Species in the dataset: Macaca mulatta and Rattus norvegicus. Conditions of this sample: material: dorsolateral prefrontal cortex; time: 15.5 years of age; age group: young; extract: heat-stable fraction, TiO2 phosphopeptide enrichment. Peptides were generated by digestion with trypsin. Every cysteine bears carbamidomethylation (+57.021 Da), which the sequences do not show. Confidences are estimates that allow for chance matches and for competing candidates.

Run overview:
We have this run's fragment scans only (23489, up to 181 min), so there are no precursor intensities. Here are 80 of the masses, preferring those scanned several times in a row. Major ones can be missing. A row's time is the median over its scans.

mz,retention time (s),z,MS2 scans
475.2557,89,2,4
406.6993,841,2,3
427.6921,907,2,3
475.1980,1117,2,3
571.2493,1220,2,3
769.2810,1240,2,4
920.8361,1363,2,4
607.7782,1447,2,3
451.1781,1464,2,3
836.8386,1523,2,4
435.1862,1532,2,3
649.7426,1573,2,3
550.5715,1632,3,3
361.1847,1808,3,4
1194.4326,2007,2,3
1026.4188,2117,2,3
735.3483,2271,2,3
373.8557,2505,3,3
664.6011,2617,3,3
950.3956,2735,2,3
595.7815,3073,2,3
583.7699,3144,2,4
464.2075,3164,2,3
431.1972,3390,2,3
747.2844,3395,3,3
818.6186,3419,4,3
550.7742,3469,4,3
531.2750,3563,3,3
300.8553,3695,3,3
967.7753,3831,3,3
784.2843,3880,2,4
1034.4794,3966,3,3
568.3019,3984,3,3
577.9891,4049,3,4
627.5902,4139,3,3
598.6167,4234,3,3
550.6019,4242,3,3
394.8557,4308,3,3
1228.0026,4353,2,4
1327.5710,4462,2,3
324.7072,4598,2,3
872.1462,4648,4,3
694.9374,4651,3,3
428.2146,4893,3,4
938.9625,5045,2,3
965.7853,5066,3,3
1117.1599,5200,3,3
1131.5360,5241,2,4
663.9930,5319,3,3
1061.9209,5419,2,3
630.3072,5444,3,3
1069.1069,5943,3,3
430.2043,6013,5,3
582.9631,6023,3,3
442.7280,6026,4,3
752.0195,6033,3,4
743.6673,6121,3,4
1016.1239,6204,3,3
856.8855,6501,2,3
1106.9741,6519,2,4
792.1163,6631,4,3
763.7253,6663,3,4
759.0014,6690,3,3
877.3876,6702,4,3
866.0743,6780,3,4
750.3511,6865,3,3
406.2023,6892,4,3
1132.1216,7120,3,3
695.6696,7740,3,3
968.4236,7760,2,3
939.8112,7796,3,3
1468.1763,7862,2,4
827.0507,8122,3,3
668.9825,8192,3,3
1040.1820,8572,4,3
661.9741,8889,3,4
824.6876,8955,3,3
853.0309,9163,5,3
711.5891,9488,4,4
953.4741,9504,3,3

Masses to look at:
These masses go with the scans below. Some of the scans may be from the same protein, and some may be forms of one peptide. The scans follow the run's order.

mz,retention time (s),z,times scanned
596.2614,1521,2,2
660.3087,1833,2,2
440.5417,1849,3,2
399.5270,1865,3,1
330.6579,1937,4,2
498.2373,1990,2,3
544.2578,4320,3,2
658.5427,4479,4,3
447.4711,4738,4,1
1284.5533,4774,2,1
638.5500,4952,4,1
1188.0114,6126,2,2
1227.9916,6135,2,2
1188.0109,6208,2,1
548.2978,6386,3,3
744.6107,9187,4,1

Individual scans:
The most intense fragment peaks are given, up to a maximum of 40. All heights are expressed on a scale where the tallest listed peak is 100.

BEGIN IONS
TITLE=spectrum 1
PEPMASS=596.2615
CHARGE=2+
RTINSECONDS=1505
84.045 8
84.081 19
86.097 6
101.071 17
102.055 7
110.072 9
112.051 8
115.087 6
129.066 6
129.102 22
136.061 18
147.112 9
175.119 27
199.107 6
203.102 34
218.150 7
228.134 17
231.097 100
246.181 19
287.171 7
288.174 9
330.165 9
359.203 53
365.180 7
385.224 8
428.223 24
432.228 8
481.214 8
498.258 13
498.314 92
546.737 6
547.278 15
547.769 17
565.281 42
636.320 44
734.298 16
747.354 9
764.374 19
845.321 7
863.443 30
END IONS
Fragment annotation: y1 +R (175.119), y3 +PS (359.203), y6 +AHS[+79.9663] (734.298), y8^2 +VQ (481.214), b2 +TE (231.097), b3 +V (330.165), y4-H3PO4 (428.223), y5-H3PO4 (565.281), y6-H3PO4 (636.320), y7-H3PO4 (764.374), y7-NH3 (845.321), y8-H3PO4 (863.443), y8-H3PO4^2 (432.228), a2 (203.102), int. VQ (228.134), immonium E-H2O (84.045), immonium Q (101.071), immonium E (102.055), immonium H (110.072)
Hits:
  TEVQAHS[+79.9663]PSR (near certain)
From: Microtubule-associated protein (EGK_04746, G7N8T0)

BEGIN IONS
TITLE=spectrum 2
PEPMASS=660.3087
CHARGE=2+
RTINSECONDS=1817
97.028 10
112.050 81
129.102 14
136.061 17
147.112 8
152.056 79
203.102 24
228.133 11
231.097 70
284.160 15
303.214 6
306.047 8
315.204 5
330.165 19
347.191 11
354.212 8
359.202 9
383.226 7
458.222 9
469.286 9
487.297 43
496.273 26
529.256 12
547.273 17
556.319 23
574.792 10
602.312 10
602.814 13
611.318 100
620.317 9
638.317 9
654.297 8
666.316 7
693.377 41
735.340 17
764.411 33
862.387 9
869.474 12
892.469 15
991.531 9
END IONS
Relative to scan 1, this peptide measures about 128.09 Da heavier. The peaks in common include that scan's b2 and b3. Moved by the same mass: that scan's y1 to 303.214 (y2 here), y3 to 487.297 (y4 here), y6 to 862.387 (y7 here).
Fragment annotation: y1 +K (147.112), y2 +R (303.214), y4 +PS (487.297), y5 +S[+79.9663] (654.297), y7 +AH (862.387), b2 +TE (231.097), b3 +V (330.165), b4 +Q (458.222), b5 +A (529.256), b6 +H (666.316), y1-H2O (129.102), y4-H2O (469.286), y5-H3PO4 (556.319), y6-H3PO4 (693.377), y6-H3PO4^2 (347.191), y7-H3PO4 (764.411), y8-H3PO4 (892.469), y9-H3PO4 (991.531), y9-H3PO4^2 (496.273), b7-H3PO4 (735.340), a2 (203.102), prec-H3PO4^2 (611.318), int. VQ (228.133)
Hits:
  TEVQAHS[+79.9663]PSRK (near certain)
From: Microtubule-associated protein (EGK_04746, G7N8T0)

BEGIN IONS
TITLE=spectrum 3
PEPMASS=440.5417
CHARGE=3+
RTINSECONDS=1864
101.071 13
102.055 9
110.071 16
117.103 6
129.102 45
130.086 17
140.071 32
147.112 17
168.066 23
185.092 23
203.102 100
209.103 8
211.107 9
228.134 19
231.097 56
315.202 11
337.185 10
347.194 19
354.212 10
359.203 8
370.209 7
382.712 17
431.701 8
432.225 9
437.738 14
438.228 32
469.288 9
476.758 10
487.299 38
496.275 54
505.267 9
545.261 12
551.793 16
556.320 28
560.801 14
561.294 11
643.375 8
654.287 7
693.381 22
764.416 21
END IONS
Same neutral mass as scan 2, in a different charge state. Shared peaks include that scan's b2, y1, y4 and y5.
Fragment annotation: y1 +K (147.112), y4 +PSR (487.299), y5 +S[+79.9663] (654.287), y7^2 +AH (431.701), y9^2 +VQ (545.261), b2 +TE (231.097), y1-H2O (129.102), y1-NH3 (130.086), y4-H2O (469.288), y5-H3PO4 (556.320), y6-H3PO4 (693.381), y6-H3PO4^2 (347.194), y7-H3PO4 (764.416), y7-H3PO4^2 (382.712), y9-H3PO4^2 (496.275), y10-H3PO4^2 (560.801), a2 (203.102), int. PS (185.092), int. AH (209.103), int. VQ (228.134), immonium Q (101.071), immonium E (102.055), immonium H (110.071)
Hits:
  TEVQAHS[+79.9663]PSRK (near certain)
From: Microtubule-associated protein (EGK_04746, G7N8T0)

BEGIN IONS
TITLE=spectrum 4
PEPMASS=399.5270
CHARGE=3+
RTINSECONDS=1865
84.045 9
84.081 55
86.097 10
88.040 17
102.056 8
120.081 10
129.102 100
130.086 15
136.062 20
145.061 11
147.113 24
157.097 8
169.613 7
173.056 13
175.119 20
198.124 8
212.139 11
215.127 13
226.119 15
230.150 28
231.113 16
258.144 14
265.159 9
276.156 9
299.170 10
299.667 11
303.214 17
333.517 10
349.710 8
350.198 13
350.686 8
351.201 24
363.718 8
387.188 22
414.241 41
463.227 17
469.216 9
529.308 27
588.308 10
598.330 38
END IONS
Fragment annotation: y1 +R (175.119), y2 +K (303.214), y4 +PE (529.308), y4^2 (265.159), y7^2 +TKS[+79.9663] (463.227), b2 +DG (173.056), y3-H2O (414.241), y5-H3PO4 (598.330), y5-H3PO4^2 (299.667), y6-H3PO4^2 (363.718), a1 (88.040), a2 (145.061), int. GVT (258.144), immonium E-H2O (84.045), immonium K-NH3 (84.081), immonium E (102.056)
Hits:
  DGVTKS[+79.9663]PEKR (near certain)
From: Microtubule-associated protein (EGK_04746, G7N8T0)

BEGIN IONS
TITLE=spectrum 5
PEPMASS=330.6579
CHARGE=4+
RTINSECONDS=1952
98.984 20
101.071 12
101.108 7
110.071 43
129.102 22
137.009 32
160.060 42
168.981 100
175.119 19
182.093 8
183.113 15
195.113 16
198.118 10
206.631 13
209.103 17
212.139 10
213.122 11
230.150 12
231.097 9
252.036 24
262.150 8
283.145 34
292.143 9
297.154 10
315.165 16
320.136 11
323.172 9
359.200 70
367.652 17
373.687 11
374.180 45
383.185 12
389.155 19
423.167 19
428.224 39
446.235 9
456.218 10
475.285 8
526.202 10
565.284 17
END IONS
Fragment annotation: y1 +R (175.119), y2 +S (262.150), y3 +P (359.200), y4 +S[+79.9663] (526.202), y6^2 +AH (367.652), b2 +KT (230.150), y4-H3PO4 (428.224), y5-H3PO4 (565.284), y5-H3PO4^2 (283.145), y7-NH3^2 (423.167), b2-H2O (212.139), b2-NH3 (213.122), a1 (101.108), immonium Q (101.071), immonium H (110.071)
Hits:
  KTEVQAHS[+79.9663]PSR (near certain)
From: Microtubule-associated protein (EGK_04746, G7N8T0)

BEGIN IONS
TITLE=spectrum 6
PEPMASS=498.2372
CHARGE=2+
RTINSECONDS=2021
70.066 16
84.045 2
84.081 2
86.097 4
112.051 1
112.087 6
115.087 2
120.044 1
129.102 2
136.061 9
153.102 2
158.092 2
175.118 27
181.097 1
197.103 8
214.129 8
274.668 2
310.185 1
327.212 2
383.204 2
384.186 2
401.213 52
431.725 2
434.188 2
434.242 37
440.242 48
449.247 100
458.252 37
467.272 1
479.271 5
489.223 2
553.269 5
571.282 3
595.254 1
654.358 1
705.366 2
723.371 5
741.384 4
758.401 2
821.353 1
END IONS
Fragment annotation: y1 +R (175.118), y3 +PE (401.213), b2 +GR (214.129), b3 +I (327.212), b5 +ST[+79.9663] (595.254), b7 +PE (821.353), y1-NH3 (158.092), y3-H2O (383.204), y3-NH3 (384.186), y5-H3PO4 (571.282), b2-NH3 (197.103), b3-NH3 (310.185), b7-H3PO4 (723.371), prec-H3PO4^2 (449.247), immonium P (70.066), immonium E-H2O (84.045), immonium L/I (86.097), immonium R-NH3 (112.087)
Hits:
  GRIST[+79.9663]PER (likely)
  GRIS[+79.9663]TPER (long shot)
Same sequence; the site is what is uncertain.
From: Microtubule-associated protein (EGK_04746, G7N8T0)

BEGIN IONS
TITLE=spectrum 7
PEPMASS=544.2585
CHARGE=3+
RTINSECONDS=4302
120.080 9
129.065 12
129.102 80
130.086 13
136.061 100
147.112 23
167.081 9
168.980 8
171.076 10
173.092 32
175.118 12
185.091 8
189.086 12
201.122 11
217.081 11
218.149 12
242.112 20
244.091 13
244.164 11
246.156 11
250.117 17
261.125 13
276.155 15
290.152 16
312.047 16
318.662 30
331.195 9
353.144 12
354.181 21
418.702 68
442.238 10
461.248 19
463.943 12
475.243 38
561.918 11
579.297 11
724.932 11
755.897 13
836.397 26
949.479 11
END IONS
Fragment annotation: y2 +PG (173.092), b4 (442.238), b5 +H (579.297), b5^2 (290.152), b6^2 +G (318.662), b7^2 +A (354.181), b8 +E (836.397), b8^2 (418.702), b9 +I (949.479), b9^2 (475.243), y3-H3PO4 (242.112)
Hits:
  ARVDHGAEIITQS[+79.9663]PG (very likely)
From: Microtubule-associated protein (EGK_04746, G7N8T0)

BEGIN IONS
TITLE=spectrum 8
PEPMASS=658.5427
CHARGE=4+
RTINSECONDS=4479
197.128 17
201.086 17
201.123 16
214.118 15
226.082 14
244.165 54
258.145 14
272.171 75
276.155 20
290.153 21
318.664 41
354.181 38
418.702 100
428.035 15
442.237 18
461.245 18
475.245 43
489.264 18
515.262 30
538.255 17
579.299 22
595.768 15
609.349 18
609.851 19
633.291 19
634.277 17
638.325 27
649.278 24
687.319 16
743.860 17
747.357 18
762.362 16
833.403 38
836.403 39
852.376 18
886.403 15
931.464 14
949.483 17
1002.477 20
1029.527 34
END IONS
Fragment annotation: y2 +PR (272.171), b4 (442.237), b5 +H (579.299), b5^2 (290.153), b6^2 +G (318.664), b7^2 +A (354.181), b8 +E (836.403), b8^2 (418.702), b9 +I (949.483), b9^2 (475.245), b15^3 (538.255), b9-H2O (931.464), int. AE (201.086)
Hits:
  ARVDHGAEIITQS[+79.9663]PGRSS[+79.9663]VAS[+79.9663]PR (toss-up)
  ARVDHGAEIITQS[+79.9663]PGRS[+79.9663]SVAS[+79.9663]PR (long shot)
  ARVDHGAEIIT[+79.9663]QSPGRSS[+79.9663]VAS[+79.9663]PR (long shot)
  ARVDHGAEIIT[+79.9663]QSPGRS[+79.9663]SVAS[+79.9663]PR (long shot)
Same sequence; the site is what is uncertain.
From: Microtubule-associated protein (EGK_04746, G7N8T0)

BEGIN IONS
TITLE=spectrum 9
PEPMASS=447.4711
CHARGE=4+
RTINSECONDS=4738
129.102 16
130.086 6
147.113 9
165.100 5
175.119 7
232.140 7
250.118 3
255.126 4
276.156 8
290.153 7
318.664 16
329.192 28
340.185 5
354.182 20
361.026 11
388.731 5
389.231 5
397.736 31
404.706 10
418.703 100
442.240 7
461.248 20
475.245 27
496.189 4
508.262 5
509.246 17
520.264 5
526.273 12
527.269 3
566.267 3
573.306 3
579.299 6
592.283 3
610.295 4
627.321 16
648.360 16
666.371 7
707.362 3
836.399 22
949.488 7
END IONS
Relative to scan 7, this peptide measures about 156.10 Da heavier. Recurring here: scan 7's b5, b5^2, b6^2, b7^2, b8, b8^2, b9 and b9^2. Shifted by that mass: that scan's y2 to 329.192 (y3 here).
Fragment annotation: y1 +R (175.119), y2 +G (232.140), y3 +P (329.192), y3^2 (165.100), y4 +S[+79.9663] (496.189), b4 (442.240), b5 +H (579.299), b5^2 (290.153), b6^2 +G (318.664), b7 +A (707.362), b7^2 (354.182), b8 +E (836.399), b8^2 (418.703), b9 +I (949.488), b9^2 (475.245), y5-H3PO4 (526.273), y6-H3PO4 (627.321), b11-H2O^2 (573.306), int. RVDH (508.262)
Hits:
  ARVDHGAEIITQS[+79.9663]PGR (near certain)
From: Microtubule-associated protein (EGK_04746, G7N8T0)

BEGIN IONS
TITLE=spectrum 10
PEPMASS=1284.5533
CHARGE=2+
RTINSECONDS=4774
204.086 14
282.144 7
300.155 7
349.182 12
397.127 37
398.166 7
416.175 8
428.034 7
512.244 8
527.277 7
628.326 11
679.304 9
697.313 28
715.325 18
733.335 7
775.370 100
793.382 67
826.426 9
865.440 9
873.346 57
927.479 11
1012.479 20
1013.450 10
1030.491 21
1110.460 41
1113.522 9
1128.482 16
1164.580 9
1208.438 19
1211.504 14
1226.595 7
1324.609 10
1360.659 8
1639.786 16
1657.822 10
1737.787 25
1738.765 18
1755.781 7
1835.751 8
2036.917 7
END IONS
Fragment annotation: y3 +SSR (349.182), y4 +Y (512.244), y7 +PPS[+79.9663] (873.346), y17 (1835.751), b8 (733.335), y7-H3PO4 (775.370), y10-H3PO4 (1030.491), y10-H2O (1110.460), y11-H3PO4 (1211.504), y17-H3PO4 (1737.787), y20-H3PO4 (2036.917), b5-H2O (416.175), b8-H2O (715.325), int. TPT-H2O (282.144), int. TPT (300.155), int. PGSTAI (527.277)
Hits:
  SGTSTPTTPGSTAIT[+79.9663]PGTPPS[+79.9663]YSSR (likely)
  SGTSTPTTPGSTAIT[+79.9663]PGT[+79.9663]PPSYSSR (long shot)
Same sequence; the site is what is uncertain.
From: Microtubule-associated protein (EGK_04746, G7N8T0), if the peptide is right

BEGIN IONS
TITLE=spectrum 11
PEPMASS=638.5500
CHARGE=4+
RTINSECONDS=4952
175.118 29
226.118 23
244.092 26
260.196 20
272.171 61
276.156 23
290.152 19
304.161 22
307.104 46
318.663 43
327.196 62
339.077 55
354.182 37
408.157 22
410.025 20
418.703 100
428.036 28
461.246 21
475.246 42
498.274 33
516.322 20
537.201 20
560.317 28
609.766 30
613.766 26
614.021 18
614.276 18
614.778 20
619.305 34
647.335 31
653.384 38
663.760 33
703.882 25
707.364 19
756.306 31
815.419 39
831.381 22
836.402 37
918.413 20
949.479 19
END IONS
Against scan 9, the neutral mass is about 764.32 Da heavier. Recurring here: that scan's b6^2, b7, b7^2, b8, b8^2, b9, b9^2 and y1.
Fragment annotation: y1 +R (175.118), y2 +P (272.171), b5^2 (290.152), b6^2 +G (318.663), b7 +A (707.364), b7^2 (354.182), b8 +E (836.402), b8^2 (418.703), b9 +I (949.479), b9^2 (475.246), b17^3 (619.305), y10-H3PO4^2 (498.274)
Hits:
  ARVDHGAEIITQS[+79.9663]PGRSSVAS[+79.9663]PR (likely)
  ARVDHGAEIIT[+79.9663]QSPGRSSVAS[+79.9663]PR (long shot)
Same sequence; the site is what is uncertain.
From: Microtubule-associated protein (EGK_04746, G7N8T0), if the peptide is right

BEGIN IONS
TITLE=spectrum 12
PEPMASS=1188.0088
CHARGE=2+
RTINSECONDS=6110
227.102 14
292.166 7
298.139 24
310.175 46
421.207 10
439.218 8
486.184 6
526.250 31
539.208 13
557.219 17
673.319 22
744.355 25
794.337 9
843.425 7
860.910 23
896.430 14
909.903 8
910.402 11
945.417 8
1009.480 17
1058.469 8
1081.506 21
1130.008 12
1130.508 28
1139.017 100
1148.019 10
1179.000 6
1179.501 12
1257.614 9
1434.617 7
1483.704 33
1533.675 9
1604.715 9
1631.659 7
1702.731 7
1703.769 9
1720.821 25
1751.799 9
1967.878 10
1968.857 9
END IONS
Fragment annotation: y2 +YK (310.175), y3 +E (439.218), y4 +S (526.250), y5 +F (673.319), y6 +A (744.355), y7 +V (843.425), y10 +REE (1257.614), y12 +PE (1483.704), y15^2 +PAS[+79.9663] (909.903), y16^2 +A (945.417), y18^2 +PE (1058.469), b5 (486.184), b6 +A (557.219), b15 (1631.659), y2-H2O (292.166), y3-H2O (421.207), y15-H3PO4 (1720.821), y15-H3PO4^2 (860.910), y16-H3PO4^2 (896.430), y18-H3PO4^2 (1009.480), y20-H3PO4^2 (1081.506), b6-H2O (539.208), b9-H3PO4 (794.337), b14-H3PO4 (1434.617), b15-H3PO4 (1533.675), b16-H3PO4 (1604.715), b17-H3PO4 (1751.799), b19-H3PO4 (1967.878), prec-H3PO4^2 (1139.017), prec-H2O^2 (1179.000), prec-NH3^2 (1179.501), int. PE (227.102), int. PEA (298.139), y15^2+i (910.402)
Hits:
  DGSPEAPAS[+79.9663]PEREEVAFSEYK (near certain)
From: Microtubule-associated protein (EGK_04746, G7N8T0)

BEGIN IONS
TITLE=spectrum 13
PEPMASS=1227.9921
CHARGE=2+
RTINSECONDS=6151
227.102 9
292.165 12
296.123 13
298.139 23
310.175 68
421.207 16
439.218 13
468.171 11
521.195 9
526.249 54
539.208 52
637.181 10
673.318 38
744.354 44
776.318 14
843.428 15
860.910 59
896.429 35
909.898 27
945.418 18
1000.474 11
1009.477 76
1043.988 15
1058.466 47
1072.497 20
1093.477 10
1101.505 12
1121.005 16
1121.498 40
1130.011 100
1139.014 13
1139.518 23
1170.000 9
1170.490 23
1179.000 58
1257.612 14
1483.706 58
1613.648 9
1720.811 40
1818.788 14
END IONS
Compared with scan 12, this peptide measures about 79.97 Da heavier. Recurring here: scan 12's y5, y6, y7, y10, y12, y15^2, y16^2 and y18^2. Shifted by that mass: that scan's b6 to 637.181.
Fragment annotation: y2 +YK (310.175), y3 +E (439.218), y4 +S (526.249), y5 +F (673.318), y6 +A (744.354), y7 +V (843.428), y9 +EE (1101.505), y10 +R (1257.612), y12 +PE (1483.706), y15 +PAS[+79.9663] (1818.788), y15^2 (909.898), y16^2 +A (945.418), y18^2 +PE (1058.466), b6 (637.181), y2-H2O (292.165), y3-H2O (421.207), y15-H3PO4 (1720.811), y15-H3PO4^2 (860.910), y16-H3PO4^2 (896.429), y18-H3PO4^2 (1009.477), b5-H3PO4 (468.171), b6-H3PO4 (539.208), b15-H3PO4 (1613.648), prec-H3PO4^2 (1179.000), int. PE (227.102), int. PEA (298.139)
Hits:
  DGS[+79.9663]PEAPAS[+79.9663]PEREEVAFSEYK (near certain)
From: Microtubule-associated protein (EGK_04746, G7N8T0)

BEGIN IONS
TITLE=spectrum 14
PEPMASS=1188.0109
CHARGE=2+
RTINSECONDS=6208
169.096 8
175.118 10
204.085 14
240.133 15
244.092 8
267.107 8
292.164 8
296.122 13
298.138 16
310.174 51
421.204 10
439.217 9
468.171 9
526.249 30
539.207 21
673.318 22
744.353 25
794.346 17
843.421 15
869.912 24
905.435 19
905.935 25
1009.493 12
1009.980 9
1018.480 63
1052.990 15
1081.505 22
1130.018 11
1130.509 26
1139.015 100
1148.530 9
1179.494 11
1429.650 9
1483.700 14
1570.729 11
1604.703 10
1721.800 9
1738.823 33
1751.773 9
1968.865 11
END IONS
The same precursor as scan 12, but 2 min later. A modification may sit on another residue here, which would move the fragments between the two sites. The peaks in common include scan 12's y2, y3, y4, y5, y6, y7 and y12.
Fragment annotation: y2 +YK (310.174), y3 +E (439.217), y4 +S (526.249), y5 +F (673.318), y6 +A (744.353), y7 +V (843.421), y12 (1483.700), y13 +S (1570.729), y15 +PA (1738.823), y15^2 (869.912), y16^2 +A (905.435), y18^2 +PE (1018.480), y2-H2O (292.164), y3-H2O (421.204), y15-NH3 (1721.800), y19-H3PO4^2 (1052.990), y20-H3PO4^2 (1081.505), b5-H3PO4 (468.171), b6-H3PO4 (539.207), b16-H3PO4 (1604.703), b17-H3PO4 (1751.773), prec-H3PO4^2 (1139.015), prec-NH3^2 (1179.494), int. AP (169.096), int. APA (240.133), int. PEA (298.138), y16^2+i (905.935)
Hits:
  DGS[+79.9663]PEAPASPEREEVAFSEYK (near certain)
From: Microtubule-associated protein (EGK_04746, G7N8T0)

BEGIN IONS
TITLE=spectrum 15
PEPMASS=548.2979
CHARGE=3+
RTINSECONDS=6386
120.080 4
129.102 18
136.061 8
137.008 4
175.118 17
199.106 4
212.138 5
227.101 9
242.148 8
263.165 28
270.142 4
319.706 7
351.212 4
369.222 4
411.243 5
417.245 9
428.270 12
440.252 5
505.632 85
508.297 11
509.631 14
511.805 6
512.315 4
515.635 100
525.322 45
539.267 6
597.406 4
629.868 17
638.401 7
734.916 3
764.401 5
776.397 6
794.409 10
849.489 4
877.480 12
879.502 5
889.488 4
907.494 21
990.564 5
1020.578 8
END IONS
Fragment annotation: y1 +R (175.118), y3 +PR (428.270), y4 +P (525.322), y4^2 (263.165), y5 +L (638.401), y5^2 (319.706), y9^2 (511.805), y3-NH3 (411.243), y4-NH3 (508.297), y11-NH3^2 (629.868), b3-H3PO4 (270.142), b8-H3PO4 (794.409), b9-H3PO4 (907.494), b10-H3PO4 (1020.578), prec-H3PO4^3 (515.635), int. PRP (351.212)
Hits:
  S[+79.9663]SLPRPSSILPPRR (toss-up)
  SS[+79.9663]LPRPSSILPPRR (toss-up)
Same sequence; the site is what is uncertain.
From: Microtubule-associated protein (EGK_04746, G7N8T0)

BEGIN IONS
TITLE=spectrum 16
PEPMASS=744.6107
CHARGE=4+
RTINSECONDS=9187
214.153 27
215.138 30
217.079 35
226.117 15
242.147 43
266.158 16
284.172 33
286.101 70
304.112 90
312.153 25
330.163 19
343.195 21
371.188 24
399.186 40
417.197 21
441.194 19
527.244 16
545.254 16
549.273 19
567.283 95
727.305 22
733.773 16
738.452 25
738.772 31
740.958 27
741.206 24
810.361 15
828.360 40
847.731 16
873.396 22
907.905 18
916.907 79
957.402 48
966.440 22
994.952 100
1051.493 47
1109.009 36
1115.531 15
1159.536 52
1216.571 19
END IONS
Fragment annotation: y2 +HK (284.172), y5 +PGE (567.283), y6 +C (727.305), y7 +T (828.360), y8 +E (957.402), y15^2 (873.396), y16^2 +S (916.907), y17^2 +V (966.440), y18^2 +G (994.952), y19^2 +L (1051.493), y20^2 +D (1109.009), y21^2 +T (1159.536), b3 +SDT (304.112), b4 +L (417.197), b5 +Q (545.254), y2-H2O (266.158), y5-H2O (549.273), y7-H2O (810.361), y16-H2O^2 (907.905), b3-H2O (286.101), b4-H2O (399.186), b5-H2O (527.244), int. LQ-CO (214.153), int. TL (215.138), int. DT (217.079), int. LQ (242.147), int. DTL-H2O (312.153), int. DTL (330.163), int. TLQ (343.195)
Hits:
  SDTLQITDLGVSGAREEFVETCPGEHK (near certain)
From: Microtubule-associated protein (EGK_04746, G7N8T0)

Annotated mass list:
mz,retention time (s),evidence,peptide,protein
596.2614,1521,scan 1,TEVQAHS[+79.9663]PSR,Microtubule-associated protein (G7N8T0)
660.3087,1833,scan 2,TEVQAHS[+79.9663]PSRK,Microtubule-associated protein (G7N8T0)
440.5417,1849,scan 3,TEVQAHS[+79.9663]PSRK,Microtubule-associated protein (G7N8T0)
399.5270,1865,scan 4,DGVTKS[+79.9663]PEKR,Microtubule-associated protein (G7N8T0)
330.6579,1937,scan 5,KTEVQAHS[+79.9663]PSR,Microtubule-associated protein (G7N8T0)
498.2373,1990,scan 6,GRIST[+79.9663]PER (site uncertain),Microtubule-associated protein (G7N8T0)
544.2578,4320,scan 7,ARVDHGAEIITQS[+79.9663]PG,Microtubule-associated protein (G7N8T0)
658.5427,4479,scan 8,ARVDHGAEIITQS[+79.9663]PGRSS[+79.9663]VAS[+79.9663]PR (site uncertain),Microtubule-associated protein (G7N8T0)
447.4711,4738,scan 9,ARVDHGAEIITQS[+79.9663]PGR,Microtubule-associated protein (G7N8T0)
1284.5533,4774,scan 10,SGTSTPTTPGSTAIT[+79.9663]PGTPPS[+79.9663]YSSR (uncertain),"Microtubule-associated protein (G7N8T0), if the peptide is right"
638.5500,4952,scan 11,ARVDHGAEIITQS[+79.9663]PGRSSVAS[+79.9663]PR (uncertain),"Microtubule-associated protein (G7N8T0), if the peptide is right"
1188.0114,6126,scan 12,DGSPEAPAS[+79.9663]PEREEVAFSEYK,Microtubule-associated protein (G7N8T0)
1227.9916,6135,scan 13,DGS[+79.9663]PEAPAS[+79.9663]PEREEVAFSEYK,Microtubule-associated protein (G7N8T0)
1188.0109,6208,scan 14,DGS[+79.9663]PEAPASPEREEVAFSEYK,Microtubule-associated protein (G7N8T0)
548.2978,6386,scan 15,S[+79.9663]SLPRPSSILPPRR (site uncertain),Microtubule-associated protein (G7N8T0)
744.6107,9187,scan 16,SDTLQITDLGVSGAREEFVETCPGEHK,Microtubule-associated protein (G7N8T0)

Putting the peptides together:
- Scans 1, 2, 3, 4, 5, 6, 7, 8, 9, 12, 13, 14, 15 and 16: 11 peptides of Microtubule-associated protein (EGK_04746, G7N8T0). These scans cover residues 1252-1278, 1345-1365, 1436-1443, 1473-1484, 1529-1552 and 1770-1792 of its 1827 residues. Scans 10 and 11 may belong here too.